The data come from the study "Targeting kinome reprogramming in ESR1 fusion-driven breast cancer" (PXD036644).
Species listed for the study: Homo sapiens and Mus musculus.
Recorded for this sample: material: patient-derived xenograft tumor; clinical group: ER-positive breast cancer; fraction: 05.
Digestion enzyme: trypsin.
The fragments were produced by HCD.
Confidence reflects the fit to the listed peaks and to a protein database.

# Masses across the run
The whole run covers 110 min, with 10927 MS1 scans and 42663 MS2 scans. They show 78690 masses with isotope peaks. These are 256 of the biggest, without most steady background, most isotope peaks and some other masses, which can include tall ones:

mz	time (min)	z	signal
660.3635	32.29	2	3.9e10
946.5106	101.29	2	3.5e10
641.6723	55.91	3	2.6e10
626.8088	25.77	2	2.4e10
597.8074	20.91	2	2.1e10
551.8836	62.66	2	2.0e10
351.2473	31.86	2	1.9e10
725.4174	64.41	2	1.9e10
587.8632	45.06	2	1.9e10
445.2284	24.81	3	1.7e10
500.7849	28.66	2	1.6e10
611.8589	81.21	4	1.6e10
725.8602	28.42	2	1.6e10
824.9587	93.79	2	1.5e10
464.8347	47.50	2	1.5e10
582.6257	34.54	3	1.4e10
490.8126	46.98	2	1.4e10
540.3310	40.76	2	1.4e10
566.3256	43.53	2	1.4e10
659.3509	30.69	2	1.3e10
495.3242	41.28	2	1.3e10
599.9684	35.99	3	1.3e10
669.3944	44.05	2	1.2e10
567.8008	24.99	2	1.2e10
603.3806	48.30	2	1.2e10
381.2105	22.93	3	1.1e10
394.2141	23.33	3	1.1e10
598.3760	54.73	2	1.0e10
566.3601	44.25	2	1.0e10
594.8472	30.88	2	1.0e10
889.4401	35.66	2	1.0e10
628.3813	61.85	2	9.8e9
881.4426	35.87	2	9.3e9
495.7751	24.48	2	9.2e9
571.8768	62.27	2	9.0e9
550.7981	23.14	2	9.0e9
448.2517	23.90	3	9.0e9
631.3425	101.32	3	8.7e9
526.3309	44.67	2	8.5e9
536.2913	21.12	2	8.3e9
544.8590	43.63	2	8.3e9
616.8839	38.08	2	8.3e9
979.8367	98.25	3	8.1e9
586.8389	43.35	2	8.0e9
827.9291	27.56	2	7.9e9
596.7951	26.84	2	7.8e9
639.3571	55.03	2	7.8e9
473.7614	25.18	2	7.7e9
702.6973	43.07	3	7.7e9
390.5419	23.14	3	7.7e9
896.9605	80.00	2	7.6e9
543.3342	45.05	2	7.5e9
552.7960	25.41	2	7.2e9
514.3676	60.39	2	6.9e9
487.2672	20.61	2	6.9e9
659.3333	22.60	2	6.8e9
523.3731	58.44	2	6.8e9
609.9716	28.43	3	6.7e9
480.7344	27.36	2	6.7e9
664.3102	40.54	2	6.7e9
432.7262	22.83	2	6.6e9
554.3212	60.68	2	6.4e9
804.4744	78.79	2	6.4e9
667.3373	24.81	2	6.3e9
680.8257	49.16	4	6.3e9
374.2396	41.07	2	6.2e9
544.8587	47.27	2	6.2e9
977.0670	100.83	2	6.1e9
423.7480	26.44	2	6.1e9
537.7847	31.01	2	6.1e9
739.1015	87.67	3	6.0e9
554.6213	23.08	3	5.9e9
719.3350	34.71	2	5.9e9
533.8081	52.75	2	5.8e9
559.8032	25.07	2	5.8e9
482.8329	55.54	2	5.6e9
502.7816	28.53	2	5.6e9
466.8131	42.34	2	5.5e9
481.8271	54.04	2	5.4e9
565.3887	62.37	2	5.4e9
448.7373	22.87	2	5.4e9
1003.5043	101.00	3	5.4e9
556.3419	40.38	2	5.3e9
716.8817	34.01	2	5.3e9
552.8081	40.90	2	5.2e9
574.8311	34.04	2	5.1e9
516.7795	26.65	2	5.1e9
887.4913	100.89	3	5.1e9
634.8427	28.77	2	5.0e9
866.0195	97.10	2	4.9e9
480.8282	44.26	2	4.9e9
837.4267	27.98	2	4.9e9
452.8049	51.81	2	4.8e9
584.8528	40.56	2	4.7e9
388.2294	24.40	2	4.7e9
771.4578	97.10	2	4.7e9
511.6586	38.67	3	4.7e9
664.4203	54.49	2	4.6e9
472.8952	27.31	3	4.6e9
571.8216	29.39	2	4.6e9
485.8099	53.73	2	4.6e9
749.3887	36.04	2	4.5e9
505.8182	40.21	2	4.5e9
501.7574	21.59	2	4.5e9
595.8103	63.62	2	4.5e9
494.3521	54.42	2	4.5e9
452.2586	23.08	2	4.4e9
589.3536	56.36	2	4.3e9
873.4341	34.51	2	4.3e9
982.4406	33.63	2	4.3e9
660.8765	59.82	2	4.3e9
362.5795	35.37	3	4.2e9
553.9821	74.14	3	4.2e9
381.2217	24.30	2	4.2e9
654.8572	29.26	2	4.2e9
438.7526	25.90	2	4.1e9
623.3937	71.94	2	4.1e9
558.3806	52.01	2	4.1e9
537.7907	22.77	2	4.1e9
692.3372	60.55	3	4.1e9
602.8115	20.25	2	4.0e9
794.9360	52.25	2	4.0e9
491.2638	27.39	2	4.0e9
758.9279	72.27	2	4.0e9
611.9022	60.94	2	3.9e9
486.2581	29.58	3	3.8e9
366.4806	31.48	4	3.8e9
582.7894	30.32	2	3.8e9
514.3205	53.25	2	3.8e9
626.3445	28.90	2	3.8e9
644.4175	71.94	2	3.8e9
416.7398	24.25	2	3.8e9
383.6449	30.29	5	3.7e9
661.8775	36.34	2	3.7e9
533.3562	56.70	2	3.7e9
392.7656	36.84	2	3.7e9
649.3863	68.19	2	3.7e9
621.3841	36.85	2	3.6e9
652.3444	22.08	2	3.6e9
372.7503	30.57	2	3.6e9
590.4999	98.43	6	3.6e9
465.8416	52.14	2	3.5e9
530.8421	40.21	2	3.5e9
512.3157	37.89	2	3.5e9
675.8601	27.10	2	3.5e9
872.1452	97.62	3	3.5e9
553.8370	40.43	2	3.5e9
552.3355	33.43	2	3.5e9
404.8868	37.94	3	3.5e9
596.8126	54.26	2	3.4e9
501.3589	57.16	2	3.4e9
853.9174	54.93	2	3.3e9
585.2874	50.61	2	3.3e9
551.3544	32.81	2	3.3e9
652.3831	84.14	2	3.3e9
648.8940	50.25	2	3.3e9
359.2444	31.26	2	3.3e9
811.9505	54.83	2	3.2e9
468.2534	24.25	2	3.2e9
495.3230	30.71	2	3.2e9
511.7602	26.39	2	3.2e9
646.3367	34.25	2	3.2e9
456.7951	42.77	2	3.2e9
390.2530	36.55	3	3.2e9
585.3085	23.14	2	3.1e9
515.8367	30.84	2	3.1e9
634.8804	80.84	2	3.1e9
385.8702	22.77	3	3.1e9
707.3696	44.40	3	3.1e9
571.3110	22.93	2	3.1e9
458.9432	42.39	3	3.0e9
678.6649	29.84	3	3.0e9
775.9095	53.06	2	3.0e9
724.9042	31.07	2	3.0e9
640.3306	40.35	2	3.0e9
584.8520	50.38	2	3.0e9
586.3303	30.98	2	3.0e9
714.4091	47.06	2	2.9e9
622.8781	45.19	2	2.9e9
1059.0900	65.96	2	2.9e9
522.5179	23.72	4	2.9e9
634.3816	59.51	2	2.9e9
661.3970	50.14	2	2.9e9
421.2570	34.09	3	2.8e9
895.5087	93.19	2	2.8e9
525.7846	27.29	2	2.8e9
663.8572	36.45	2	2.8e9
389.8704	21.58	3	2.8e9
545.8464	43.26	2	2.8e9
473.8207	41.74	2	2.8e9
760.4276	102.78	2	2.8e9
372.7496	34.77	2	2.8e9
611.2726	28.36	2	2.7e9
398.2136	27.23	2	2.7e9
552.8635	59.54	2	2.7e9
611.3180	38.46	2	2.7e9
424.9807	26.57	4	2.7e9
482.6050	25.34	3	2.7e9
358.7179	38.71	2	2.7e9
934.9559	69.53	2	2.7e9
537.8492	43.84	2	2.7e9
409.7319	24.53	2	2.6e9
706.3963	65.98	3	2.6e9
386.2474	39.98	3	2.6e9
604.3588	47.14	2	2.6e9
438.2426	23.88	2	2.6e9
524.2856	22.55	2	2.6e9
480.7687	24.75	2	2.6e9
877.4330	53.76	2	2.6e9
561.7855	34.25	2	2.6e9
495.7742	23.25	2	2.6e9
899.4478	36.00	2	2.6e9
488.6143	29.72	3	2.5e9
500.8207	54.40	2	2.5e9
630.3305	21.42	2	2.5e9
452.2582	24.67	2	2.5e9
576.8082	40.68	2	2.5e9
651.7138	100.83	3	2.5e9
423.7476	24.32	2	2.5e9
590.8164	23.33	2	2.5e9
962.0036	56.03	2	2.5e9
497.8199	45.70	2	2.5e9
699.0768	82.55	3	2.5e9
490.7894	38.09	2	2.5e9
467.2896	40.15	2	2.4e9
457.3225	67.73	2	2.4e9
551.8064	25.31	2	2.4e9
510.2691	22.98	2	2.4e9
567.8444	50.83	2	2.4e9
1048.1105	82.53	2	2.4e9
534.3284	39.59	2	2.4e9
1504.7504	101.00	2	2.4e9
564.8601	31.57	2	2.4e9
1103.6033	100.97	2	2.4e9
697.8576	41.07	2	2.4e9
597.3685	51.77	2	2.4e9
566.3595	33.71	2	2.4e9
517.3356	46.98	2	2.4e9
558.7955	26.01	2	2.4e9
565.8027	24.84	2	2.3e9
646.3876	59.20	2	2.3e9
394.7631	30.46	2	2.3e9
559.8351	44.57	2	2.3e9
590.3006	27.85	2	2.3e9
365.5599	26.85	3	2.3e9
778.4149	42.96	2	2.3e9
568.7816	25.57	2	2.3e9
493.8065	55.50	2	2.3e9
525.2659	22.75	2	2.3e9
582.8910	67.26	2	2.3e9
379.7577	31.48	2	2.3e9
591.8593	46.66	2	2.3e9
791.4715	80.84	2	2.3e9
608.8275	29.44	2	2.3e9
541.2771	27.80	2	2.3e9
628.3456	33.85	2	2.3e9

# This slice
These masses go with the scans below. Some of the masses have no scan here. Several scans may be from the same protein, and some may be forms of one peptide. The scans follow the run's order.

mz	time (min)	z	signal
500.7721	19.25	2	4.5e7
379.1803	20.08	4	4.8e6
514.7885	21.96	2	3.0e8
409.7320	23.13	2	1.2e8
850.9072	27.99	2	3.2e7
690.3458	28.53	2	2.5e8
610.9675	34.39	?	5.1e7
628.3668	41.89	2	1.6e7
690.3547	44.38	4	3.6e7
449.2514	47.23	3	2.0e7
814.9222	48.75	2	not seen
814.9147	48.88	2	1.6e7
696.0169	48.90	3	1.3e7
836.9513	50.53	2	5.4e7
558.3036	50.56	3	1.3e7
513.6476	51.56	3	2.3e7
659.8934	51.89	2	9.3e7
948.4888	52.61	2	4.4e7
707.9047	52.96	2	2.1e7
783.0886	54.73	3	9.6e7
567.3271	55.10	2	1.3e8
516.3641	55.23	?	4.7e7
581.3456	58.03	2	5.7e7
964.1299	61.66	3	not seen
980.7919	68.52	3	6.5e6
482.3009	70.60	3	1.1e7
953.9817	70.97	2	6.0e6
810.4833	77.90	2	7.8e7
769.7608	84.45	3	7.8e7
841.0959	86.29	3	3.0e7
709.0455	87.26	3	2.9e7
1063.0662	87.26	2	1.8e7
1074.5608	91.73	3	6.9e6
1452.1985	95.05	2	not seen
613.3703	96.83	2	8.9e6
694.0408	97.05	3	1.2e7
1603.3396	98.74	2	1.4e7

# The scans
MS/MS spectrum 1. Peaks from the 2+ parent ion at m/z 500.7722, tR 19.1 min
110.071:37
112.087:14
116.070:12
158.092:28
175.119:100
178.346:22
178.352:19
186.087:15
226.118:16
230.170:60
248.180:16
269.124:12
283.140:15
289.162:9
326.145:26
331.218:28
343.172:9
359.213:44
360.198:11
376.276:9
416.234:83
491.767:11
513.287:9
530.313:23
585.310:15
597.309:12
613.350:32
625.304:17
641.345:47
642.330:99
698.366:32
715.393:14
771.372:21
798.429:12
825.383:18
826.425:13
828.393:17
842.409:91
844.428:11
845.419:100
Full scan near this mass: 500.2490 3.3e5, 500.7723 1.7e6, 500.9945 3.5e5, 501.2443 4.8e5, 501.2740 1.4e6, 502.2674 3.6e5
Assignment: [+229.1629]-EGPQGQR
Reliability: confident
Protein: Collagen alpha-2(V) chain (Col5a2, Q3U962, Mus musculus)
Peak assignments: 112.09: immonium R-NH3 | 158.09: y1-NH3+ | 175.12: y1+ | 186.09: int QG | 226.12: int PQ | 230.17: whole tag | 283.14: int GPQ | 331.22: a1+ | 343.17: y3-NH3+ | 359.21: b1+ | 360.20: y3+ | 416.23: b2+ | 491.77: prec-H2O++ | 513.29: b3+ | 585.31: y5+ | 613.35: a4+ | 625.30: y6-NH3+ | 641.35: b4+ | 642.33: y6+ | 698.37: b5+ | 798.43: a6+ | 826.43: b6+

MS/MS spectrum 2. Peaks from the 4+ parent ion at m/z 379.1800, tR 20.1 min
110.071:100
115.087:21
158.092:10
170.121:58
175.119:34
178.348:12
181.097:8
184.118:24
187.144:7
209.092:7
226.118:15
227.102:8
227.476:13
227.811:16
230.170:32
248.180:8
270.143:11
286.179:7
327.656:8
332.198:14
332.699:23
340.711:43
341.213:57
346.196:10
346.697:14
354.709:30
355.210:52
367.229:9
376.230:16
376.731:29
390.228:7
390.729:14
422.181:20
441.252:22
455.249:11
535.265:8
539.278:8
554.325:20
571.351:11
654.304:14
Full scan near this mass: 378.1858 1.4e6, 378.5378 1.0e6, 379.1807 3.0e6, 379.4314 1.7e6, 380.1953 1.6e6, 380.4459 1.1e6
Assignment: [+229.1629]-HGDDSHTISC[+57.0215]R
Reliability: confident
Protein: Focadhesin (Focad, A2AKG8, Mus musculus)
Peak assignments: 110.07: immonium H | 158.09: y1-NH3+ | 175.12: y1+ | 184.12: b1++ | 230.17: whole tag | 270.14: b3++ | 327.66: b4++ | 367.23: b1+ | 422.18: y3+ | 535.27: y4+ | 539.28: b3+ | 654.30: b4+

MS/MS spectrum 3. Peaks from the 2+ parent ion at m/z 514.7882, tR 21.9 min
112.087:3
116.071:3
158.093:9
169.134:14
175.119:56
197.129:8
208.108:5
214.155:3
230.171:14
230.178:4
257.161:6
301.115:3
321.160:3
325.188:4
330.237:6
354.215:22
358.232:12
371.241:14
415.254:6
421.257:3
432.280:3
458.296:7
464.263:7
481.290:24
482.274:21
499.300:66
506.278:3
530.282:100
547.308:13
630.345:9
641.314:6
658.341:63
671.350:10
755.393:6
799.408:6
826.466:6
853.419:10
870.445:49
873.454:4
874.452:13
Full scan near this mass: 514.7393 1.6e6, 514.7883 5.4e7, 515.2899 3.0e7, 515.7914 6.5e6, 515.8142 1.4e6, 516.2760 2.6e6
Assignment: [+229.1629]-QGDQPVR
Reliability: confident
Protein: Sarcoplasmic/endoplasmic reticulum calcium ATPase 3 (ATP2A3, Q93084)
Peak assignments: 112.09: immonium R-NH3 | 158.09: y1-NH3+ | 169.13: int PV-CO | 175.12: y1+ | 197.13: int PV | 230.17: whole tag | 257.16: y2-NH3+ | 301.12: int GDQ | 325.19: int QPV | 330.24: a1+ | 354.22: y3-NH3+ | 358.23: b1+ | 371.24: y3+ | 415.25: b2+ | 481.29: y4-H2O+ | 482.27: y4-NH3+ | 499.30: y4+ | 506.28: prec-NH3++ | 530.28: b3+ | 630.35: a4+ | 641.31: b4-NH3+ | 658.34: b4+ | 671.35: y6+ | 755.39: b5+

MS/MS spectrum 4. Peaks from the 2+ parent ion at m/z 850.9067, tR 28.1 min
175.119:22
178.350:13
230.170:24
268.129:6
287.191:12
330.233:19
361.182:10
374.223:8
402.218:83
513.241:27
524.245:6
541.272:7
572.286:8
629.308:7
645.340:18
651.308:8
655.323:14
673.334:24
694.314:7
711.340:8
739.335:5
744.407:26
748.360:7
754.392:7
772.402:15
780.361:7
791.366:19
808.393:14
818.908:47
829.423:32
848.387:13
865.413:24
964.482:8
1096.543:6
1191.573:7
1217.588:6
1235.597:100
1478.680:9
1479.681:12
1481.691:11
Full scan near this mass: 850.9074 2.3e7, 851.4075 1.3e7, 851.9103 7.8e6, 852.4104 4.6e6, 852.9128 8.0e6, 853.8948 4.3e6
Assignment: [+229.1629]-GDP[+15.9949]GTVGPP[+15.9949]GPM[+15.9949]GER
Reliability: tentative
Next best: [+229.1629]-GDP[+15.9949]GTVGPP[+15.9949]GP[+15.9949]MGER (doubtful)
Too few site-determining ions to place the modification firmly.
Protein: Collagen alpha-2(V) chain (Col5a2, Q3U962, Mus musculus), if the peptide is right
Peak assignments (top candidate): 175.12: y1+ | 230.17: whole tag | 268.13: int GPP[+15.9949] | 287.19: b1+ | 361.18: y3+ | 374.22: a2+ | 402.22: b2+ | 541.27: y5-CH4SO+ | 572.29: b4+ | 645.34: a5+ | 655.32: b5-H2O+ | 673.33: b5+ | 711.34: y7-CH4SO+ | 744.41: a6+ | 754.39: b6-H2O+ | 772.40: b6+ | 808.39: y8-CH4SO+ | 818.91: prec-CH4SO++ | 829.42: b7+ | 865.41: y9-CH4SO+ | 964.48: y10-CH4SO+ | 1096.54: b10+ | 1235.60: y13-CH4SO+

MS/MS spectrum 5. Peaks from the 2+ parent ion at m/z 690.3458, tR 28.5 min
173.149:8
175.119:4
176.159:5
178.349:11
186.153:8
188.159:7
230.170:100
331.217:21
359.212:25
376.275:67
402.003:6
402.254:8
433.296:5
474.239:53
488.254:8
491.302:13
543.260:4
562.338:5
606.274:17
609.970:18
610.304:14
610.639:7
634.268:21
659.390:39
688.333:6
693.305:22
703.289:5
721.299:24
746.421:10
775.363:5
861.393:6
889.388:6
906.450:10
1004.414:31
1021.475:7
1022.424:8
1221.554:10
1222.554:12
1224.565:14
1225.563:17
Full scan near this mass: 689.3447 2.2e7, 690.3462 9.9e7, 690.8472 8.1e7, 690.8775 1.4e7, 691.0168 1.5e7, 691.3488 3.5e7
Assignment: [+229.1629]-EDC[+57.0215]SPADK[+229.1629]
Reliability: fairly confident
Peak assignments: 230.17: whole tag | 331.22: a1+ | 359.21: b1+ | 376.28: y1+ | 474.24: b2+ | 491.30: y2+ | 562.34: y3+ | 606.27: a3+ | 634.27: b3+ | 659.39: y4+ | 693.31: a4+ | 703.29: b4-H2O+ | 721.30: b4+ | 746.42: y5+ | 861.39: a6+ | 889.39: b6+ | 906.45: y6+ | 1004.41: b7+ | 1021.48: y7+

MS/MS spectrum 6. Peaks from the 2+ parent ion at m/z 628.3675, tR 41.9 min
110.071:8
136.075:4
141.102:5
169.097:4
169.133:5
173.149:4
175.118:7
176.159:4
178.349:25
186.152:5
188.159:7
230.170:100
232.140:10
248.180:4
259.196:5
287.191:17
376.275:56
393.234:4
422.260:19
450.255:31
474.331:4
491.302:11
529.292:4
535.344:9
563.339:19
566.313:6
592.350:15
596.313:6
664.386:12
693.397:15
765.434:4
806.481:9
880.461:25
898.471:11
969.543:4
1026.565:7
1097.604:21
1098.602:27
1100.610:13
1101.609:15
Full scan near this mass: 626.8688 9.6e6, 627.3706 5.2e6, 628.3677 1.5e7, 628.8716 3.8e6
Assignment: [+229.1629]-GYLTTDK[+229.1629]
Reliability: confident
Protein: N-acetylglucosamine-1-phosphotransferase subunits alpha/beta (GNPTAB, Q3T906)
Peak assignments: 136.08: immonium Y | 230.17: whole tag | 259.20: a1+ | 287.19: b1+ | 376.28: y1+ | 422.26: a2+ | 450.26: b2+ | 491.30: y2+ | 535.34: a3+ | 563.34: b3+ | 592.35: y3+ | 664.39: b4+ | 693.40: y4+ | 765.43: b5+ | 806.48: y5+ | 880.46: b6+ | 969.54: y6+

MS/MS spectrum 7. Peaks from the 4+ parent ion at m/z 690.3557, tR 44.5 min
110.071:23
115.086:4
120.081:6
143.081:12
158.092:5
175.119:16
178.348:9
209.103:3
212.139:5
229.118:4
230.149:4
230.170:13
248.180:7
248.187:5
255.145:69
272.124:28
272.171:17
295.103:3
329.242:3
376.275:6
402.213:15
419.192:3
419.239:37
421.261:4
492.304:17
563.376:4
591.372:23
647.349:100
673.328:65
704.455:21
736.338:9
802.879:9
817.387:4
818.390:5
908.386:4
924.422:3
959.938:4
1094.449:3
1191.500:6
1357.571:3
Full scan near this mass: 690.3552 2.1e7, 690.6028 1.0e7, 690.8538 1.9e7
Assignment: no peptide assigned

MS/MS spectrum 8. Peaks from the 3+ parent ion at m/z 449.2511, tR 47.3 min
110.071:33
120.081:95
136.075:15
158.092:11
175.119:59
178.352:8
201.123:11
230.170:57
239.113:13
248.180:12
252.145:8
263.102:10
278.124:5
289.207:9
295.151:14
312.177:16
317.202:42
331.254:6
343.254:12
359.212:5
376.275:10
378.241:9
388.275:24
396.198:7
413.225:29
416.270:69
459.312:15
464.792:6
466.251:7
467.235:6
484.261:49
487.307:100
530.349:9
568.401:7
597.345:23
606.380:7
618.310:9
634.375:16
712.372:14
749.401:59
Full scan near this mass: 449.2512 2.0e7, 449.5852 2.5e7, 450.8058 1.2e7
Assignment: [+229.1629]-SVAFDLATHR
Reliability: confident
Protein: Methylmalonyl-CoA mutase, mitochondrial (MMUT, P22033)
Peak assignments: 110.07: immonium H | 120.08: immonium F | 158.09: y1-NH3+ | 175.12: y1+ | 230.17: whole tag | 239.11: int TH | 263.10: int FD | 289.21: a1+ | 295.15: y2-NH3+ | 312.18: y2+ | 317.20: b1+ | 388.28: a2+ | 396.20: y3-NH3+ | 413.23: y3+ | 416.27: b2+ | 459.31: a3+ | 466.25: y4-H2O+ | 467.24: y4-NH3+ | 484.26: y4+ | 487.31: b3+ | 597.35: y5+ | 606.38: a4+ | 634.38: b4+ | 712.37: y6+ | 749.40: b5+

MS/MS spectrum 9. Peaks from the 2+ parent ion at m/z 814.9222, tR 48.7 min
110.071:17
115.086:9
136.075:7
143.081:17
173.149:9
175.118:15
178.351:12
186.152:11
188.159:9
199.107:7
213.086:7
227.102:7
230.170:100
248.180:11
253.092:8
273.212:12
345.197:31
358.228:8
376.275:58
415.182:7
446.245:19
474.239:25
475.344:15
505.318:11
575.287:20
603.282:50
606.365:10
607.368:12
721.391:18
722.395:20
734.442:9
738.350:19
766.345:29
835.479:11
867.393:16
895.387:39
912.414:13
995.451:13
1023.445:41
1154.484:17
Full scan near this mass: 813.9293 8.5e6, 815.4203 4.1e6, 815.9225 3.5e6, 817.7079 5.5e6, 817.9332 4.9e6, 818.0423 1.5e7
Assignment: [+229.1629]-DEEYEQMVK[+229.1629]
Reliability: fairly confident
Protein: NF-kappa-B inhibitor alpha (NFKBIA, P25963)
Peak assignments: 136.08: immonium Y | 230.17: whole tag | 345.20: b1+ | 376.28: y1+ | 446.25: a2+ | 474.24: b2+ | 475.34: y2+ | 575.29: a3+ | 603.28: b3+ | 734.44: y4+ | 738.35: a4+ | 766.35: b4+ | 867.39: a5+ | 895.39: b5+ | 995.45: a6+ | 1023.45: b6+ | 1154.48: b7+

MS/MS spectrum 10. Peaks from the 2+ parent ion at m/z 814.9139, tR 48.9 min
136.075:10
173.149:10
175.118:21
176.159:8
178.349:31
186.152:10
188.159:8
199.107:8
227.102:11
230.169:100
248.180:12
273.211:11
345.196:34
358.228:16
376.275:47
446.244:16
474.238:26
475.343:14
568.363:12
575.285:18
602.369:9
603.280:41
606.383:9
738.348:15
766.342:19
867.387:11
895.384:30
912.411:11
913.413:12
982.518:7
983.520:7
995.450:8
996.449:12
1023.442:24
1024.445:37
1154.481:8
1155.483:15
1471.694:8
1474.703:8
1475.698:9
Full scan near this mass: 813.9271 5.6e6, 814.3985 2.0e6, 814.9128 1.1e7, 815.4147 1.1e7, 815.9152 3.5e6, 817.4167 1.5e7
The same precursor as scan 9 and at about the same time. Shared peaks include scan 9's b2+, b3+, b4+, b5+, b6+, b7+, y1+ and y2+.
Assignment: [+229.1629]-DEEYEQMVK[+229.1629]
Reliability: confident
Protein: NF-kappa-B inhibitor alpha (NFKBIA, P25963)
Peak assignments: 136.08: immonium Y | 230.17: whole tag | 345.20: b1+ | 376.28: y1+ | 446.24: a2+ | 474.24: b2+ | 475.34: y2+ | 575.29: a3+ | 603.28: b3+ | 606.38: y3+ | 738.35: a4+ | 766.34: b4+ | 867.39: a5+ | 895.38: b5+ | 995.45: a6+ | 1023.44: b6+ | 1154.48: b7+

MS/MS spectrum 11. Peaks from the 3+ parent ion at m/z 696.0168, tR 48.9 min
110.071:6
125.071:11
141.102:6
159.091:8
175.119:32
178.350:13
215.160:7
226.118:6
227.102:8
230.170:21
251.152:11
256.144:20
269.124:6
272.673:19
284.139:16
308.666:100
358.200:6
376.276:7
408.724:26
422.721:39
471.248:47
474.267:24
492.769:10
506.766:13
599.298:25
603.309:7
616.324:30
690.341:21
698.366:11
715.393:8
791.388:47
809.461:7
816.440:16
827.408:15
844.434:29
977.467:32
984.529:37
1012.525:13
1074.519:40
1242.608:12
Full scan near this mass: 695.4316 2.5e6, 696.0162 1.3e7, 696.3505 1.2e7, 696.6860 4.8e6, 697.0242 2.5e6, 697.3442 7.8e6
Assignment: [+229.1629]-RDDVEPAPWTSEGIER
Reliability: confident
Protein: E3 ubiquitin-protein ligase UHRF2 (UHRF2, Q96PU4)
Peak assignments: 159.09: immonium W | 175.12: y1+ | 227.10: int EP | 230.17: whole tag | 251.15: b2++ | 256.14: int PW-CO | 284.14: int PW | 308.67: b3++ | 358.20: b4++ | 422.72: b5++ | 471.25: b6++ | 474.27: y4+ | 506.77: b7++ | 599.30: b3-NH3+ | 603.31: y5+ | 616.32: b3+ | 690.34: y6+ | 698.37: b4-NH3+ | 715.39: b4+ | 791.39: y7+ | 816.44: a5+ | 827.41: b5-NH3+ | 844.43: b5+ | 977.47: y8+ | 984.53: a7+ | 1012.53: b7+ | 1074.52: y9+ | 1242.61: y11+

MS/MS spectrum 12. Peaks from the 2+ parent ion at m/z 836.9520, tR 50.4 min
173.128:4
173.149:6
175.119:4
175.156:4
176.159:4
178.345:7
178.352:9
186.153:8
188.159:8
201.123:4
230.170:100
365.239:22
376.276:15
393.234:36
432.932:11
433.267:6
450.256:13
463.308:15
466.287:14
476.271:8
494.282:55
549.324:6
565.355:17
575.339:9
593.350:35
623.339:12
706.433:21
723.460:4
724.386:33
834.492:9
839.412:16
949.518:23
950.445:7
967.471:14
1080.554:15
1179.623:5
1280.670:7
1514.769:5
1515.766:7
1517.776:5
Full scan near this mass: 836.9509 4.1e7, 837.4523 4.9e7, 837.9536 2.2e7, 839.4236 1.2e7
Assignment: [+229.1629]-YTVLQDTC[+57.0215]SK[+229.1629]
Reliability: confident
Protein: Collagen alpha-2(V) chain (Col5a2, Q3U962, Mus musculus)
Peak assignments: 173.13: int TV-CO | 201.12: int TV | 230.17: whole tag | 365.24: a1+ | 376.28: y1+ | 393.23: b1+ | 463.31: y2+ | 466.29: a2+ | 476.27: b2-H2O+ | 494.28: b2+ | 565.36: a3+ | 575.34: b3-H2O+ | 593.35: b3+ | 623.34: y3+ | 706.43: b4+ | 724.39: y4+ | 834.49: b5+ | 839.41: y5+ | 949.52: b6+ | 950.45: y6-NH3+ | 967.47: y6+ | 1080.55: y7+ | 1179.62: y8+ | 1280.67: y9+

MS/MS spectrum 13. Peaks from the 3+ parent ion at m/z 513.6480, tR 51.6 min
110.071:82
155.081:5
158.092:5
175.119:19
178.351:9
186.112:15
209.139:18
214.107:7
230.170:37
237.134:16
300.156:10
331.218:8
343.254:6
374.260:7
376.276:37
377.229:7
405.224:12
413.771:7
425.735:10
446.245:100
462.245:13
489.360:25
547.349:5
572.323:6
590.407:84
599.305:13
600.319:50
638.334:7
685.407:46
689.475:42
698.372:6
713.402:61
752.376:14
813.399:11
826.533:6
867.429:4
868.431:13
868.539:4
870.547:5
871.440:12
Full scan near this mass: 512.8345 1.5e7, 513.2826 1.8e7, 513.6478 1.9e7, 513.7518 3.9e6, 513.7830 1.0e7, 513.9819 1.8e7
Assignment: [+229.1629]-TDPGIHVTLK[+229.1629]
Reliability: confident
Protein: Collagen alpha-2(V) chain (Col5a2, Q3U962, Mus musculus)
Peak assignments: 110.07: immonium H | 155.08: int PG | 209.14: int HV-CO | 230.17: whole tag | 237.13: int HV | 331.22: b1+ | 376.28: y1+ | 405.22: int PGIH | 413.77: y5++ | 425.74: b6++ | 446.25: b2+ | 489.36: y2+ | 547.35: y8++ | 572.32: a4+ | 590.41: y3+ | 600.32: b4+ | 685.41: a5+ | 689.48: y4+ | 713.40: b5+ | 826.53: y5+

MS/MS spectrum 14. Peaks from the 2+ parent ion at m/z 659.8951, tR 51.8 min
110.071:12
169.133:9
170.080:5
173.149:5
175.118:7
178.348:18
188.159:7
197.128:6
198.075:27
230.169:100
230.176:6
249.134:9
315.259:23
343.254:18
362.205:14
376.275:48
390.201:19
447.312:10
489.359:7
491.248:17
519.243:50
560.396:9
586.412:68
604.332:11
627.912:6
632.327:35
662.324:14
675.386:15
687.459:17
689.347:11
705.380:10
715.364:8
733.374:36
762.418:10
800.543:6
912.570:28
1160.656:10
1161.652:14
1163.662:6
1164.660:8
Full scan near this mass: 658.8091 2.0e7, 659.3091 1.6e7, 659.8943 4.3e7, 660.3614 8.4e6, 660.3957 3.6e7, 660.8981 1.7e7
Assignment: [+229.1629]-C[+57.0215]ELTPLK[+229.1629]
Reliability: confident
Protein: WD repeat-containing protein 26 (WDR26, Q9H7D7)
Peak assignments: 230.17: whole tag | 362.21: a1+ | 376.28: y1+ | 390.20: b1+ | 489.36: y2+ | 491.25: a2+ | 519.24: b2+ | 586.41: y3+ | 604.33: a3+ | 632.33: b3+ | 687.46: y4+ | 705.38: a4+ | 715.36: b4-H2O+ | 733.37: b4+ | 800.54: y5+

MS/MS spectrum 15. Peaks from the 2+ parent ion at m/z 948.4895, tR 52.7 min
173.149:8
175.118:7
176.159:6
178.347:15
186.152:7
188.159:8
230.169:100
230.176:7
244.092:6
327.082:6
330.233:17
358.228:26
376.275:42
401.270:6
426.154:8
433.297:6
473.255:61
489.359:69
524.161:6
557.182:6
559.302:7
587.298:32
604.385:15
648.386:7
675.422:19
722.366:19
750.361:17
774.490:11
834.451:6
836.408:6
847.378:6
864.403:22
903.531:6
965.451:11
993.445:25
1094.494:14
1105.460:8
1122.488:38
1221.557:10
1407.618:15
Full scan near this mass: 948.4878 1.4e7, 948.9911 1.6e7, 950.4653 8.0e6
Assignment: [+229.1629]-QDNYNEEVADLK[+229.1629]
Reliability: confident
Protein: Activating signal cointegrator 1 complex subunit 3 (ASCC3, Q8N3C0)
Peak assignments: 230.17: whole tag | 244.09: int NE | 330.23: a1+ | 358.23: b1+ | 376.28: y1+ | 473.26: b2+ | 489.36: y2+ | 559.30: a3+ | 587.30: b3+ | 604.39: y3+ | 675.42: y4+ | 722.37: a4+ | 750.36: b4+ | 774.49: y5+ | 836.41: a5+ | 847.38: b5-NH3+ | 864.40: b5+ | 903.53: y6+ | 965.45: a6+ | 993.45: b6+ | 1094.49: a7+ | 1105.46: b7-NH3+ | 1122.49: b7+ | 1221.56: b8+ | 1407.62: b10+

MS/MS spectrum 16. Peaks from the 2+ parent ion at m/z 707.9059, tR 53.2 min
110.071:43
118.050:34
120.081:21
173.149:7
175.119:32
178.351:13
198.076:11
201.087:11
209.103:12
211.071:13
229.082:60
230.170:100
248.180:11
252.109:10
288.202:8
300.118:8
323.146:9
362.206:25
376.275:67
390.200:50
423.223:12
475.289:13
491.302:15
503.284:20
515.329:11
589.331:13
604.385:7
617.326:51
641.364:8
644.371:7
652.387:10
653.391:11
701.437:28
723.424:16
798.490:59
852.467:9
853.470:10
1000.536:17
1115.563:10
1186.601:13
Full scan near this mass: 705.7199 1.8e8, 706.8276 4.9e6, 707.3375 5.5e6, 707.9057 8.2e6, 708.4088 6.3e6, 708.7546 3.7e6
Assignment: [+229.1629]-C[+57.0215]LNPPLDK[+229.1629]
Reliability: confident
Protein: E3 ubiquitin-protein ligase UHRF2 (UHRF2, Q96PU4)
Peak assignments: 230.17: whole tag | 362.21: a1+ | 376.28: y1+ | 390.20: b1+ | 423.22: int PPLD | 475.29: a2+ | 491.30: y2+ | 503.28: b2+ | 589.33: a3+ | 604.39: y3+ | 617.33: b3+ | 701.44: y4+ | 798.49: y5+

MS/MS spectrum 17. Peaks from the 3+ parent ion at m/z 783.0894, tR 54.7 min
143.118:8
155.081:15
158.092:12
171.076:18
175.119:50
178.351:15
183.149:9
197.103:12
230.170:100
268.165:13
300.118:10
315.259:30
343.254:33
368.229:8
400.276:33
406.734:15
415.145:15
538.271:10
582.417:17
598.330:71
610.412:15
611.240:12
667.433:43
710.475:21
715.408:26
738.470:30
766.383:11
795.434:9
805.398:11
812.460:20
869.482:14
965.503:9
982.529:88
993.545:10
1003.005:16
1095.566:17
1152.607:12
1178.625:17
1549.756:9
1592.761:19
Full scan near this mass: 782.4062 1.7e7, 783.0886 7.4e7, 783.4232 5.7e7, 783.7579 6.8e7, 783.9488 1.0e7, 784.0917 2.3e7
Assignment: [+229.1629]-LGPLGAP[+15.9949]GEDGRP[+15.9949]GPP[+15.9949]GSIGIR
Reliability: leaning
Protein: Collagen alpha-2(V) chain (Col5a2, Q3U962, Mus musculus), if the peptide is right
Peak assignments: 155.08: int GP | 158.09: y1-NH3+ | 171.08: int P[+15.9949]G | 175.12: y1+ | 230.17: whole tag | 268.17: int GPL | 300.12: int P[+15.9949]GE | 315.26: a1+ | 343.25: b1+ | 400.28: b2+ | 406.73: y8++ | 415.15: int P[+15.9949]GED | 582.42: a4+ | 598.33: y12++ | 610.41: b4+ | 667.43: b5+ | 710.48: a6+ | 715.41: y7+ | 738.47: b6+ | 795.43: y8-NH3+ | 805.40: y16++ | 812.46: y8+ | 869.48: y9+ | 965.50: y10-NH3+ | 982.53: y10+ | 1003.01: y21++ | 1152.61: b10+ | 1178.63: y12-NH3+ | 1592.76: y16-NH3+

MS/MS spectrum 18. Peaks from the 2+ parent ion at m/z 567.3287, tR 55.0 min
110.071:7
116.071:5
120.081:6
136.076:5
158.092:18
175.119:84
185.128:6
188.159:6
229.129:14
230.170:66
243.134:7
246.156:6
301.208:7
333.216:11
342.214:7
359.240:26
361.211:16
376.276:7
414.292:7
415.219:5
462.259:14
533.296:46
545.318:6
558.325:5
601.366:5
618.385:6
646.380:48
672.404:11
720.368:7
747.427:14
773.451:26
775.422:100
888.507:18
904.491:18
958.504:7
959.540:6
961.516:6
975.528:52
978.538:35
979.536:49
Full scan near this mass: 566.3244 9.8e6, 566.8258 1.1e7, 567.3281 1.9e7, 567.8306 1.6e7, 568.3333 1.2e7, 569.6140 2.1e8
Assignment: [+229.1629]-MTALELAR
Reliability: confident
Protein: Dehydrogenase/reductase SDR family member 13 (DHRS13, Q6UX07)
Peak assignments: 158.09: y1-NH3+ | 175.12: y1+ | 185.13: int AL | 229.13: y2-NH3+ | 230.17: whole tag | 243.13: int LE | 246.16: y2+ | 333.22: a1+ | 342.21: y3-NH3+ | 359.24: y3+ | 361.21: b1+ | 415.22: int TALE | 462.26: b2+ | 533.30: b3+ | 558.33: prec-H2O++ | 601.37: y5+ | 618.39: a4+ | 646.38: b4+ | 672.40: y6+ | 747.43: a5+ | 773.45: y7+ | 775.42: b5+ | 888.51: b6+ | 959.54: b7+

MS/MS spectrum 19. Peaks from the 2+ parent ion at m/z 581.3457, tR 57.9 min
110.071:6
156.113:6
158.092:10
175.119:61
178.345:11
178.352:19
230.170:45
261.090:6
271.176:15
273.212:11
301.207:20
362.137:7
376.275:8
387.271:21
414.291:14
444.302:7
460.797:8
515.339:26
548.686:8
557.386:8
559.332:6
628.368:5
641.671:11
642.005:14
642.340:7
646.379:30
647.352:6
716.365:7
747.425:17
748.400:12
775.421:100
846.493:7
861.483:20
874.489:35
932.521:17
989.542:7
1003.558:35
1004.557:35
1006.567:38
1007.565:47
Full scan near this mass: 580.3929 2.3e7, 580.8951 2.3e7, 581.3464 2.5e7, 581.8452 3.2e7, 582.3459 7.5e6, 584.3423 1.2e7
Assignment: [+229.1629]-ALTMEVIR
Reliability: confident
Protein: NF-kappa-B inhibitor alpha (NFKBIA, P25963)
Peak assignments: 158.09: y1-NH3+ | 175.12: y1+ | 230.17: whole tag | 261.09: int ME | 271.18: y2-NH3+ | 273.21: a1+ | 301.21: b1+ | 362.14: int TME | 387.27: y3+ | 414.29: b2+ | 515.34: b3+ | 628.37: b4-H2O+ | 646.38: b4+ | 647.35: y5+ | 747.43: a5+ | 748.40: y6+ | 775.42: b5+ | 846.49: a6+ | 861.48: y7+ | 874.49: b6+

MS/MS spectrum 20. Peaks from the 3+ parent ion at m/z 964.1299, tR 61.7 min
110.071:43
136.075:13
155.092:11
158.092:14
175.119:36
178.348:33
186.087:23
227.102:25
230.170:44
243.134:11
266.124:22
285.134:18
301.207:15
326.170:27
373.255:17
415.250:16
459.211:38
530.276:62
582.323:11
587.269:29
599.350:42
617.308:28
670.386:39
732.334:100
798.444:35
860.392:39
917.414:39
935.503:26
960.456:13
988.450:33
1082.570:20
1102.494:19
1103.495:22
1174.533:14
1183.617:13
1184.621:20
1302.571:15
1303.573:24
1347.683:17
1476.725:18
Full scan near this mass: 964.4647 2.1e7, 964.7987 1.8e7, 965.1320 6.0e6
Assignment: [+229.1629]-ANDSDQGANAEIEYTFHQAPEVVR
Reliability: confident
Protein: Protocadherin-1 (PCDH1, Q08174)
Peak assignments: 110.07: immonium H | 136.08: immonium Y | 158.09: y1-NH3+ | 175.12: y1+ | 186.09: int QG | 227.10: int PE | 230.17: whole tag | 243.13: int EI | 266.12: int HQ | 285.13: int FH | 301.21: b1+ | 326.17: int PEV | 373.26: y3+ | 415.25: b2+ | 530.28: b3+ | 582.32: y5-NH3+ | 599.35: y5+ | 617.31: b4+ | 670.39: y6+ | 732.33: b5+ | 798.44: y7+ | 860.39: b6+ | 917.41: b7+ | 935.50: y8+ | 960.46: a8+ | 988.45: b8+ | 1082.57: y9+ | 1102.49: b9+ | 1103.50: b9+ 13C | 1183.62: y10+ | 1302.57: b11+ | 1303.57: b11+ 13C

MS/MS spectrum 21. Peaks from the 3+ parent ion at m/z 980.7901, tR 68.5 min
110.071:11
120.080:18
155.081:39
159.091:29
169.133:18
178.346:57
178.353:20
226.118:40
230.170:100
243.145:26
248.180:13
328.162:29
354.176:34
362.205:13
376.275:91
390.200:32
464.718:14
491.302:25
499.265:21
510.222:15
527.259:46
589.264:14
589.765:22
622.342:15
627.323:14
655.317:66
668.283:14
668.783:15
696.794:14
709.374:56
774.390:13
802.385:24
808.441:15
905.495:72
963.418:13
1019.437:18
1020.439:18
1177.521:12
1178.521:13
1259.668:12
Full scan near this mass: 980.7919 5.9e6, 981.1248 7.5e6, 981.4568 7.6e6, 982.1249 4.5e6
Assignment: [+229.1629]-C[+57.0215]HQFC[+57.0215]GWEGSGFPGAQPVSMDK[+229.1629]
Reliability: confident
Protein: mRNA-capping enzyme (RNGTT, O60942)
Peak assignments: 110.07: immonium H | 120.08: immonium F | 155.08: int PG | 159.09: immonium W | 226.12: int QP | 230.17: whole tag | 328.16: b3++ | 354.18: int PGAQ | 362.21: a1+ | 376.28: y1+ | 390.20: b1+ | 491.30: y2+ | 499.27: a2+ | 510.22: b6++ | 527.26: b2+ | 622.34: y3+ | 627.32: a3+ | 655.32: b3+ | 709.37: y4+ | 774.39: a4+ | 802.39: b4+ | 808.44: y5+ | 905.50: y6+ | 1019.44: b6+ | 1020.44: b6+ 13C

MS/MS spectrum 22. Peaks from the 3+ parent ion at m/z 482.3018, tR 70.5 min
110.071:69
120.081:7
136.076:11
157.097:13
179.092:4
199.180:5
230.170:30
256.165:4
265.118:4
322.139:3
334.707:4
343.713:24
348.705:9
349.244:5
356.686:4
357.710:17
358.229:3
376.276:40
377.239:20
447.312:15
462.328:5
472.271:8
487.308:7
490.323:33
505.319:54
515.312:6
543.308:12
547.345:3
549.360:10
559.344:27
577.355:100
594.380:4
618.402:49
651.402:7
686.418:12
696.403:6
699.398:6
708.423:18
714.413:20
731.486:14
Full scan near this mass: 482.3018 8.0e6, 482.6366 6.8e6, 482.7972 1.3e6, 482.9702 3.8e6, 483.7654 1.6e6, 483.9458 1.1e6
Assignment: [+229.1629]-FLSHLIEK[+229.1629]
Reliability: confident
Protein: Activating signal cointegrator 1 complex subunit 3 (ASCC3, Q8N3C0)
Peak assignments: 110.07: immonium H | 120.08: immonium F | 230.17: whole tag | 348.71: b4-H2O++ | 349.24: a1+ | 357.71: b4++ | 376.28: y1+ | 377.24: b1+ | 462.33: a2+ | 487.31: y2-H2O+ | 490.32: b2+ | 505.32: y2+ | 549.36: a3+ | 559.34: b3-H2O+ | 577.36: b3+ | 618.40: y3+ | 686.42: a4+ | 696.40: b4-H2O+ | 714.41: b4+ | 731.49: y4+

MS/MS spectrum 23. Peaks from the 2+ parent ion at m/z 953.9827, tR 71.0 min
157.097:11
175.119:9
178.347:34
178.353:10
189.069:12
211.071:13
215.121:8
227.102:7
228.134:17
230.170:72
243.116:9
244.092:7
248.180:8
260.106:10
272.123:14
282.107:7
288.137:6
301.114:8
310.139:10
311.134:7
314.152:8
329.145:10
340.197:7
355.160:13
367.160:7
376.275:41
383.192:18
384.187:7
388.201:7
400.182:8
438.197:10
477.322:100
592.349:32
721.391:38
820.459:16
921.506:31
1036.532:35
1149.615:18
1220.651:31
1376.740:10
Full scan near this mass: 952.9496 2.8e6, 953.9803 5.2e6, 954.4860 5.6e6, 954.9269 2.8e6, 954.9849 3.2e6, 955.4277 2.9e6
Assignment: GDVGMAGVAIDTVEDTK[+229.1629]
Reliability: confident
Protein: Methylmalonyl-CoA mutase, mitochondrial (MMUT, P22033)
Peak assignments: 157.10: int VG | 189.07: int GM | 228.13: int AGV | 230.17: whole tag | 260.11: int GMA | 272.12: b3+ | 288.14: int VGM | 311.13: b4-H2O+ | 329.15: b4+ | 376.28: y1+ | 477.32: y2+ | 592.35: y3+ | 721.39: y4+ | 820.46: y5+ | 921.51: y6+ | 1036.53: y7+ | 1149.62: y8+ | 1220.65: y9+ | 1376.74: y11+

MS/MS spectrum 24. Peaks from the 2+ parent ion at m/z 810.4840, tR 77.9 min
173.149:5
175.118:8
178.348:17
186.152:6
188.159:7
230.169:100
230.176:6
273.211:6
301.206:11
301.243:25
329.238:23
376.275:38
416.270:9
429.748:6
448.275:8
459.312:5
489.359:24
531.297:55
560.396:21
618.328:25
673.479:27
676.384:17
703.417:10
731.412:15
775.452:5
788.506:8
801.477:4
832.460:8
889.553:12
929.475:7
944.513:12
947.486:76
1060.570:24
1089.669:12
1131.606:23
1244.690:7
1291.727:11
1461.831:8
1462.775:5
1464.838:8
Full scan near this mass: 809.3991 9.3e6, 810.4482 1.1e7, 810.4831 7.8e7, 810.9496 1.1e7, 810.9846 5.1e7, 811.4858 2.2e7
Assignment: [+229.1629]-VSDSLTDLALK[+229.1629]
Reliability: confident
Protein: Activating signal cointegrator 1 complex subunit 3 (ASCC3, Q8N3C0)
Peak assignments: 230.17: whole tag | 301.24: a1+ | 329.24: b1+ | 376.28: y1+ | 416.27: b2+ | 489.36: y2+ | 531.30: b3+ | 560.40: y3+ | 618.33: b4+ | 673.48: y4+ | 703.42: a5+ | 731.41: b5+ | 788.51: y5+ | 801.48: prec-H2O++ | 832.46: b6+ | 889.55: y6+ | 929.48: b7-H2O+ | 947.49: b7+ | 1060.57: b8+ | 1089.67: y8+ | 1131.61: b9+ | 1244.69: b10+ | 1291.73: y10+

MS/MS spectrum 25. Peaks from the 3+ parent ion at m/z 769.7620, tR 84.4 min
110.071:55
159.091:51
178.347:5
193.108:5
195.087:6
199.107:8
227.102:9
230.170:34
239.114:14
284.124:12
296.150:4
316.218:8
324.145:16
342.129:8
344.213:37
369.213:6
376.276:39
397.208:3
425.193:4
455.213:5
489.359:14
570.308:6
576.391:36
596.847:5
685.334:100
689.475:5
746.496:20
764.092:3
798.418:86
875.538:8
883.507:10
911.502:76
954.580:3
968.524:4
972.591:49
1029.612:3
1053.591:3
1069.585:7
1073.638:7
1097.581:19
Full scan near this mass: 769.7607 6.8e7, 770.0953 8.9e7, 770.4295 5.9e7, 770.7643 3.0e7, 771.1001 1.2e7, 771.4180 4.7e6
Assignment: [+229.1629]-NPEDLIWHTPEGISIK[+229.1629]
Reliability: confident
Protein: Methylmalonyl-CoA mutase, mitochondrial (MMUT, P22033)
Peak assignments: 110.07: immonium H | 159.09: immonium W | 199.11: int TP | 227.10: int PE | 230.17: whole tag | 239.11: int HT | 284.12: int PEG | 296.15: int WH-CO | 316.22: a1+ | 324.15: int WH | 342.13: int PED | 344.21: b1+ | 376.28: y1+ | 397.21: int PEGI | 425.19: int WHT | 455.21: int PEDL | 489.36: y2+ | 570.31: b3+ | 576.39: y3+ | 596.85: y9-H2O++ | 685.33: b4+ | 689.48: y4+ | 746.50: y5+ | 764.09: prec-NH3+++ | 798.42: b5+ | 875.54: y6+ | 883.51: a6+ | 911.50: b6+ | 954.58: y7-H2O+ | 972.59: y7+ | 1069.59: a7+ | 1073.64: y8+ | 1097.58: b7+

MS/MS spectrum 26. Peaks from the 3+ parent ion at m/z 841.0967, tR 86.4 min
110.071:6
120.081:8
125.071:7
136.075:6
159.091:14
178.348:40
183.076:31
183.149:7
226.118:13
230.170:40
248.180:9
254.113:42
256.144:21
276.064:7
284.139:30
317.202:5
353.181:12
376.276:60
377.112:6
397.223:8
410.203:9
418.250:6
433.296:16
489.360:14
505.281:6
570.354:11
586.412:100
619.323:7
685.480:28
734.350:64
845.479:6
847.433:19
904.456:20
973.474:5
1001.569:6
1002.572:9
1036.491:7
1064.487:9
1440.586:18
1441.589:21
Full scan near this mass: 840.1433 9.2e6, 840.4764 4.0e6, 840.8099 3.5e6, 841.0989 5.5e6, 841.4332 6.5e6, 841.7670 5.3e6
Assignment: [+229.1629]-STSNDLGC[+57.0215]TC[+57.0215]DPWIVPIK[+229.1629]
Reliability: confident
Protein: Ectonucleotide pyrophosphatase/phosphodiesterase family member 1 (Enpp1, P06802, Mus musculus)
Peak assignments: 159.09: immonium W | 230.17: whole tag | 256.14: int PW-CO | 276.06: int C[+57.0215]D | 284.14: int PW | 317.20: b1+ | 376.28: y1+ | 377.11: int TC[+57.0215]D | 397.22: int PWI | 418.25: b2+ | 489.36: y2+ | 505.28: b3+ | 586.41: y3+ | 619.32: b4+ | 685.48: y4+ | 734.35: b5+ | 847.43: b6+ | 904.46: b7+ | 1036.49: a8+ | 1064.49: b8+ | 1440.59: b11+ | 1441.59: b11+ 13C

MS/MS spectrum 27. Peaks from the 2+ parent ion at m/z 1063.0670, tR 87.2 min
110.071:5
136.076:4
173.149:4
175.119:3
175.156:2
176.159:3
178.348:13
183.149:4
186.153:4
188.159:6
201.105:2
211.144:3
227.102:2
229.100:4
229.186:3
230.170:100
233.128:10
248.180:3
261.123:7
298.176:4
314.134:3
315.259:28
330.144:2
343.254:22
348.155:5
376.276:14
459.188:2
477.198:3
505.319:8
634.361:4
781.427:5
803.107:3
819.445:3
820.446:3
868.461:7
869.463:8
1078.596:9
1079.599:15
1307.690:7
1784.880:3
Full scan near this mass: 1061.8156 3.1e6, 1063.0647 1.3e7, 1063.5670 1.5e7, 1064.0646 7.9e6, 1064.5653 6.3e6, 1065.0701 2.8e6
Assignment: [+229.1629]-IPYSEPMPLSFEEK[+229.1629]
Reliability: confident
Protein: Activating signal cointegrator 1 complex subunit 3 (ASCC3, Q8N3C0)
Peak assignments: 136.08: immonium Y | 230.17: whole tag | 298.18: int PLS | 314.13: int SEP | 315.26: a1+ | 330.14: int PYS-H2O | 343.25: b1+ | 348.16: int PYS | 376.28: y1+ | 477.20: int PYSE | 505.32: y2+ | 634.36: y3+ | 781.43: y4+ | 819.45: b5+ | 820.45: b5+ 13C | 868.46: y5+ | 869.46: y5+ 13C | 1078.60: y7+

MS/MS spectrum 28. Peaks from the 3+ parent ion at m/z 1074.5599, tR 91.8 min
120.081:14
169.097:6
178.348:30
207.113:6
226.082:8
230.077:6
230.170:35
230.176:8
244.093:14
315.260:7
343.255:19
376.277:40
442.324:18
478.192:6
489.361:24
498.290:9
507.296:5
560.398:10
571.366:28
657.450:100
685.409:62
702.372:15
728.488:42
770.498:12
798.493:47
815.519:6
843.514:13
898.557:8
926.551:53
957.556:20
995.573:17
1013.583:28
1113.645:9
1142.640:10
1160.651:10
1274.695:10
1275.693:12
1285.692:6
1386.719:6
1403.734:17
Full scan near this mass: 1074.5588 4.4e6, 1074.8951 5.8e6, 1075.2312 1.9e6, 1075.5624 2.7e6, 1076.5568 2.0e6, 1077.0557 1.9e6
Assignment: [+229.1629]-IVENLQSFNEITAM[+15.9949]TGDGVNDAPALK[+229.1629]
Reliability: confident
Protein: Sarcoplasmic/endoplasmic reticulum calcium ATPase 3 (ATP2A3, Q93084)
Peak assignments: 120.08: immonium F | 169.10: int AP | 226.08: int EN-H2O | 230.08: int ND | 230.17: whole tag | 244.09: int EN | 315.26: a1+ | 343.26: b1+ | 376.28: y1+ | 442.32: b2+ | 478.19: int SFNE | 489.36: y2+ | 560.40: y3+ | 571.37: b3+ | 657.45: y4+ | 685.41: b4+ | 728.49: y5+ | 770.50: a5+ | 798.49: b5+ | 843.51: y6+ | 898.56: a6+ | 926.55: b6+ | 957.56: y7+ | 995.57: b7-H2O+ | 1013.58: b7+ | 1113.65: y9+ | 1142.64: b8-H2O+ | 1160.65: b8+ | 1274.70: b9+ | 1275.69: b9+ 13C | 1285.69: y11+ | 1403.73: b10+

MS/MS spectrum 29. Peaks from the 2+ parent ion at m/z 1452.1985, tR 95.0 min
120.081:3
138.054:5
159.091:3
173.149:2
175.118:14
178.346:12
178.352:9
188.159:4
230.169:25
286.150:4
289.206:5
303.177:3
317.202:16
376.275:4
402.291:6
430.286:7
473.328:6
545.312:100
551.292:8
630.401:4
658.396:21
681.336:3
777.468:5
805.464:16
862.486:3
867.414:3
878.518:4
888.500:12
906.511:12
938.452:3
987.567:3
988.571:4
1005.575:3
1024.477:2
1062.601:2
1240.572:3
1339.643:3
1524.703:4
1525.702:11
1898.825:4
Assignment: [+229.1629]-SLDIFTVGGSGDGEVTN[+0.9840]SAWETFQR
Reliability: fairly confident
Protein: Laminin subunit beta-1 (Lamb1, P02469, Mus musculus)
Peak assignments: 120.08: immonium F | 159.09: immonium W | 175.12: y1+ | 230.17: whole tag | 286.15: y2-NH3+ | 289.21: a1+ | 303.18: y2+ | 317.20: b1+ | 402.29: a2+ | 430.29: b2+ | 545.31: b3+ | 551.29: y4+ | 630.40: a4+ | 658.40: b4+ | 777.47: a5+ | 805.46: b5+ | 878.52: a6+ | 888.50: b6-H2O+ | 906.51: b6+ | 987.57: b7-H2O+ | 1005.58: b7+ | 1024.48: y8+ | 1062.60: b8+ | 1525.70: y13+ | 1898.83: y18+

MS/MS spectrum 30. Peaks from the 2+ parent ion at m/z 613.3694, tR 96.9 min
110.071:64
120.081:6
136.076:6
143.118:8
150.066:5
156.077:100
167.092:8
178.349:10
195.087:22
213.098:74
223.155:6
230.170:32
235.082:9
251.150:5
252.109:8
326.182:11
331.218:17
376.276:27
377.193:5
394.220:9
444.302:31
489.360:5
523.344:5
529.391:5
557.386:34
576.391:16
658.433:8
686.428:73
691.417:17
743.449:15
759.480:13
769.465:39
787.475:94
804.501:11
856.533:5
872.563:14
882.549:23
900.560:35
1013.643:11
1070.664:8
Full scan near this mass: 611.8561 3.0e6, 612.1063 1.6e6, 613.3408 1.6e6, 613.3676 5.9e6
Assignment: [+229.1629]-TLLETLLGH
Reliability: confident
Protein: Protocadherin-1 (PCDH1, Q08174)
Peak assignments: 110.07: immonium H | 156.08: y1+ | 195.09: y2-H2O+ | 213.10: y2+ | 230.17: whole tag | 326.18: y3+ | 331.22: b1+ | 444.30: b2+ | 529.39: a3+ | 557.39: b3+ | 658.43: a4+ | 686.43: b4+ | 759.48: a5+ | 769.47: b5-H2O+ | 787.48: b5+ | 872.56: a6+ | 882.55: b6-H2O+ | 900.56: b6+ | 1013.64: b7+ | 1070.66: b8+

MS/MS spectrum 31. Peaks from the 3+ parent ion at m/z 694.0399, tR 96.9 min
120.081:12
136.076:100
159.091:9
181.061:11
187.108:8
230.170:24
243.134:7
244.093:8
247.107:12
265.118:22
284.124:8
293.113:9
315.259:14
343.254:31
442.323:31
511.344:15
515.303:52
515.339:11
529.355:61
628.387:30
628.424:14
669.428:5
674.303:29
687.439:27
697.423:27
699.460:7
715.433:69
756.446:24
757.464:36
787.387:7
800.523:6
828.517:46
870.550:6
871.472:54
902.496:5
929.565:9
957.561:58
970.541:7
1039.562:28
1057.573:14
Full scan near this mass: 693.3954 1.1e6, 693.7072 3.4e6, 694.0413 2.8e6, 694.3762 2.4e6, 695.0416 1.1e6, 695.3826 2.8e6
Assignment: [+229.1629]-VSVLELSSTFLPQC[+57.0215]NR as its M+1 isotope
Reliability: fairly confident
Protein: Glycerol-3-phosphate acyltransferase 1, mitochondrial (GPAM, Q9HCL2)
Peak assignments: 120.08: immonium F | 230.17: whole tag | 515.34: b3+ | 628.42: b4+ | 674.30: y5+ | 757.46: b5+ | 787.39: y6+ | 870.55: b6+

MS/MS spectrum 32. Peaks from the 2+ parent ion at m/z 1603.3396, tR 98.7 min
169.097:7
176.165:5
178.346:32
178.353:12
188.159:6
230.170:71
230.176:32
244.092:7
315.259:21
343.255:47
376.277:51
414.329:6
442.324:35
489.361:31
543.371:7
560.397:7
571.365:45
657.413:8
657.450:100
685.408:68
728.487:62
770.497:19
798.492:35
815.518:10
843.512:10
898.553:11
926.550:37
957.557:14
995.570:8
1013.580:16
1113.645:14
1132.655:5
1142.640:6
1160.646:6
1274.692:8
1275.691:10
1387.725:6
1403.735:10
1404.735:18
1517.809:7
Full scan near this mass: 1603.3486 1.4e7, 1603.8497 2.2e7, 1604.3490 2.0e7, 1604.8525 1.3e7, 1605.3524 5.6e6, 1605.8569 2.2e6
Compared with scan 28, this peptide measures about 15.99 Da lighter. Recurring here: scan 28's y1+, y2+, y3+, y4+, y5+, y6+, y7+ and y9+.
Assignment: [+229.1629]-IVENLQSFNEITAMTGDGVNDAPALK[+229.1629]
Reliability: confident
Protein: Sarcoplasmic/endoplasmic reticulum calcium ATPase 3 (ATP2A3, Q93084)
Peak assignments: 169.10: int AP | 230.17: whole tag | 244.09: int EN | 315.26: a1+ | 343.26: b1+ | 376.28: y1+ | 414.33: a2+ | 442.32: b2+ | 489.36: y2+ | 543.37: a3+ | 560.40: y3+ | 571.37: b3+ | 657.41: a4+ | 657.45: y4+ | 685.41: b4+ | 728.49: y5+ | 770.50: a5+ | 798.49: b5+ | 843.51: y6+ | 898.55: a6+ | 926.55: b6+ | 957.56: y7+ | 995.57: b7-H2O+ | 1013.58: b7+ | 1113.65: y9+ | 1132.66: a8+ | 1142.64: b8-H2O+ | 1160.65: b8+ | 1274.69: b9+ | 1275.69: b9+ 13C | 1403.74: b10+

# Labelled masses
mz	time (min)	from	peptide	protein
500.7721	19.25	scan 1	[+229.1629]-EGPQGQR	Col5a2
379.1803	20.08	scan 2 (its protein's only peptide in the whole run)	[+229.1629]-HGDDSHTISC[+57.0215]R	Focad (rests on one peptide)
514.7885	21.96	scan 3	[+229.1629]-QGDQPVR	ATP2A3
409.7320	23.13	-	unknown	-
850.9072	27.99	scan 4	[+229.1629]-GDP[+15.9949]GTVGPP[+15.9949]GPM[+15.9949]GER (uncertain)	Col5a2, if the peptide is right
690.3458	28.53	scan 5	[+229.1629]-EDC[+57.0215]SPADK[+229.1629]	-
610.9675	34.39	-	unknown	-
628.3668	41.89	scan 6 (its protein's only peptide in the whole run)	[+229.1629]-GYLTTDK[+229.1629]	GNPTAB (rests on one peptide)
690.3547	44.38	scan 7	unknown	-
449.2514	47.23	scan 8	[+229.1629]-SVAFDLATHR	MMUT
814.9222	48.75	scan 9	[+229.1629]-DEEYEQMVK[+229.1629]	NFKBIA
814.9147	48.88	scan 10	[+229.1629]-DEEYEQMVK[+229.1629]	NFKBIA
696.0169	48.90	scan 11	[+229.1629]-RDDVEPAPWTSEGIER	UHRF2
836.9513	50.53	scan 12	[+229.1629]-YTVLQDTC[+57.0215]SK[+229.1629]	Col5a2
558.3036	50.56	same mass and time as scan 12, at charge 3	[+229.1629]-YTVLQDTC[+57.0215]SK[+229.1629]	Col5a2
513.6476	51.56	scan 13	[+229.1629]-TDPGIHVTLK[+229.1629]	Col5a2
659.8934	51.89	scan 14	[+229.1629]-C[+57.0215]ELTPLK[+229.1629]	WDR26
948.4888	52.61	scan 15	[+229.1629]-QDNYNEEVADLK[+229.1629]	ASCC3
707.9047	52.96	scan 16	[+229.1629]-C[+57.0215]LNPPLDK[+229.1629]	UHRF2
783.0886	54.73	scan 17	[+229.1629]-LGPLGAP[+15.9949]GEDGRP[+15.9949]GPP[+15.9949]GSIGIR (uncertain)	Col5a2, if the peptide is right
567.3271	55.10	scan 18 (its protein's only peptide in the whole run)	[+229.1629]-MTALELAR	DHRS13 (rests on one peptide)
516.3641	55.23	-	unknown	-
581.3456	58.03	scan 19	[+229.1629]-ALTMEVIR	NFKBIA
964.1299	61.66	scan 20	[+229.1629]-ANDSDQGANAEIEYTFHQAPEVVR	PCDH1
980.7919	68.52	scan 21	[+229.1629]-C[+57.0215]HQFC[+57.0215]GWEGSGFPGAQPVSMDK[+229.1629]	RNGTT
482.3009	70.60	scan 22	[+229.1629]-FLSHLIEK[+229.1629]	ASCC3
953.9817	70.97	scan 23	GDVGMAGVAIDTVEDTK[+229.1629]	MMUT
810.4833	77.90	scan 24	[+229.1629]-VSDSLTDLALK[+229.1629]	ASCC3
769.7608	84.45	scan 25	[+229.1629]-NPEDLIWHTPEGISIK[+229.1629]	MMUT
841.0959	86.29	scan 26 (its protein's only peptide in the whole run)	[+229.1629]-STSNDLGC[+57.0215]TC[+57.0215]DPWIVPIK[+229.1629]	Enpp1 (rests on one peptide)
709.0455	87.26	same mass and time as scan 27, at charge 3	[+229.1629]-IPYSEPMPLSFEEK[+229.1629]	ASCC3
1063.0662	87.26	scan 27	[+229.1629]-IPYSEPMPLSFEEK[+229.1629]	ASCC3
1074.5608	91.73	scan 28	[+229.1629]-IVENLQSFNEITAM[+15.9949]TGDGVNDAPALK[+229.1629]	ATP2A3
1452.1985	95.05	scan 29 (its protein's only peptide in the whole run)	[+229.1629]-SLDIFTVGGSGDGEVTN[+0.9840]SAWETFQR	Lamb1 (rests on one peptide)
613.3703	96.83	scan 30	[+229.1629]-TLLETLLGH	PCDH1
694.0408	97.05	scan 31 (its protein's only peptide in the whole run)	[+229.1629]-VSVLELSSTFLPQC[+57.0215]NR as its M+1 isotope	GPAM (rests on one peptide)
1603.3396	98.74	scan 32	[+229.1629]-IVENLQSFNEITAMTGDGVNDAPALK[+229.1629]	ATP2A3

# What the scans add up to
- Scans 1, 12 and 13: 3 peptides of Collagen alpha-2(V) chain (Col5a2, Q3U962, Mus musculus). These scans cover residues 396-402, 1262-1271 and 1441-1450 of its 1497 residues. Scans 4 and 17 may belong here too.
- Scans 3, 28 and 32: 2 peptides of Sarcoplasmic/endoplasmic reticulum calcium ATPase 3 (ATP2A3, Q93084). These scans cover residues 397-403 and 687-712 of its 999 residues.
- Scans 8, 23 and 25: 3 peptides of Methylmalonyl-CoA mutase, mitochondrial (MMUT, P22033). These scans cover residues 55-70, 135-144 and 155-171 of its 750 residues.
- Scans 9, 10 and 19: 2 peptides of NF-kappa-B inhibitor alpha (NFKBIA, P25963). These scans cover residues 39-47 and 88-95 of its 317 residues.
- Scans 11 and 16: 2 peptides of E3 ubiquitin-protein ligase UHRF2 (UHRF2, Q96PU4). These scans cover residues 373-380 and 612-627 of its 802 residues.
- Scans 15, 22, 24 and 27: 4 peptides of Activating signal cointegrator 1 complex subunit 3 (ASCC3, Q8N3C0). These scans cover residues 19-30, 443-456, 1783-1790 and 2192-2202 of its 2202 residues.
- Scans 20 and 30: 2 peptides of Protocadherin-1 (PCDH1, Q08174). These scans cover residues 304-327 and 820-828 of its 1060 residues.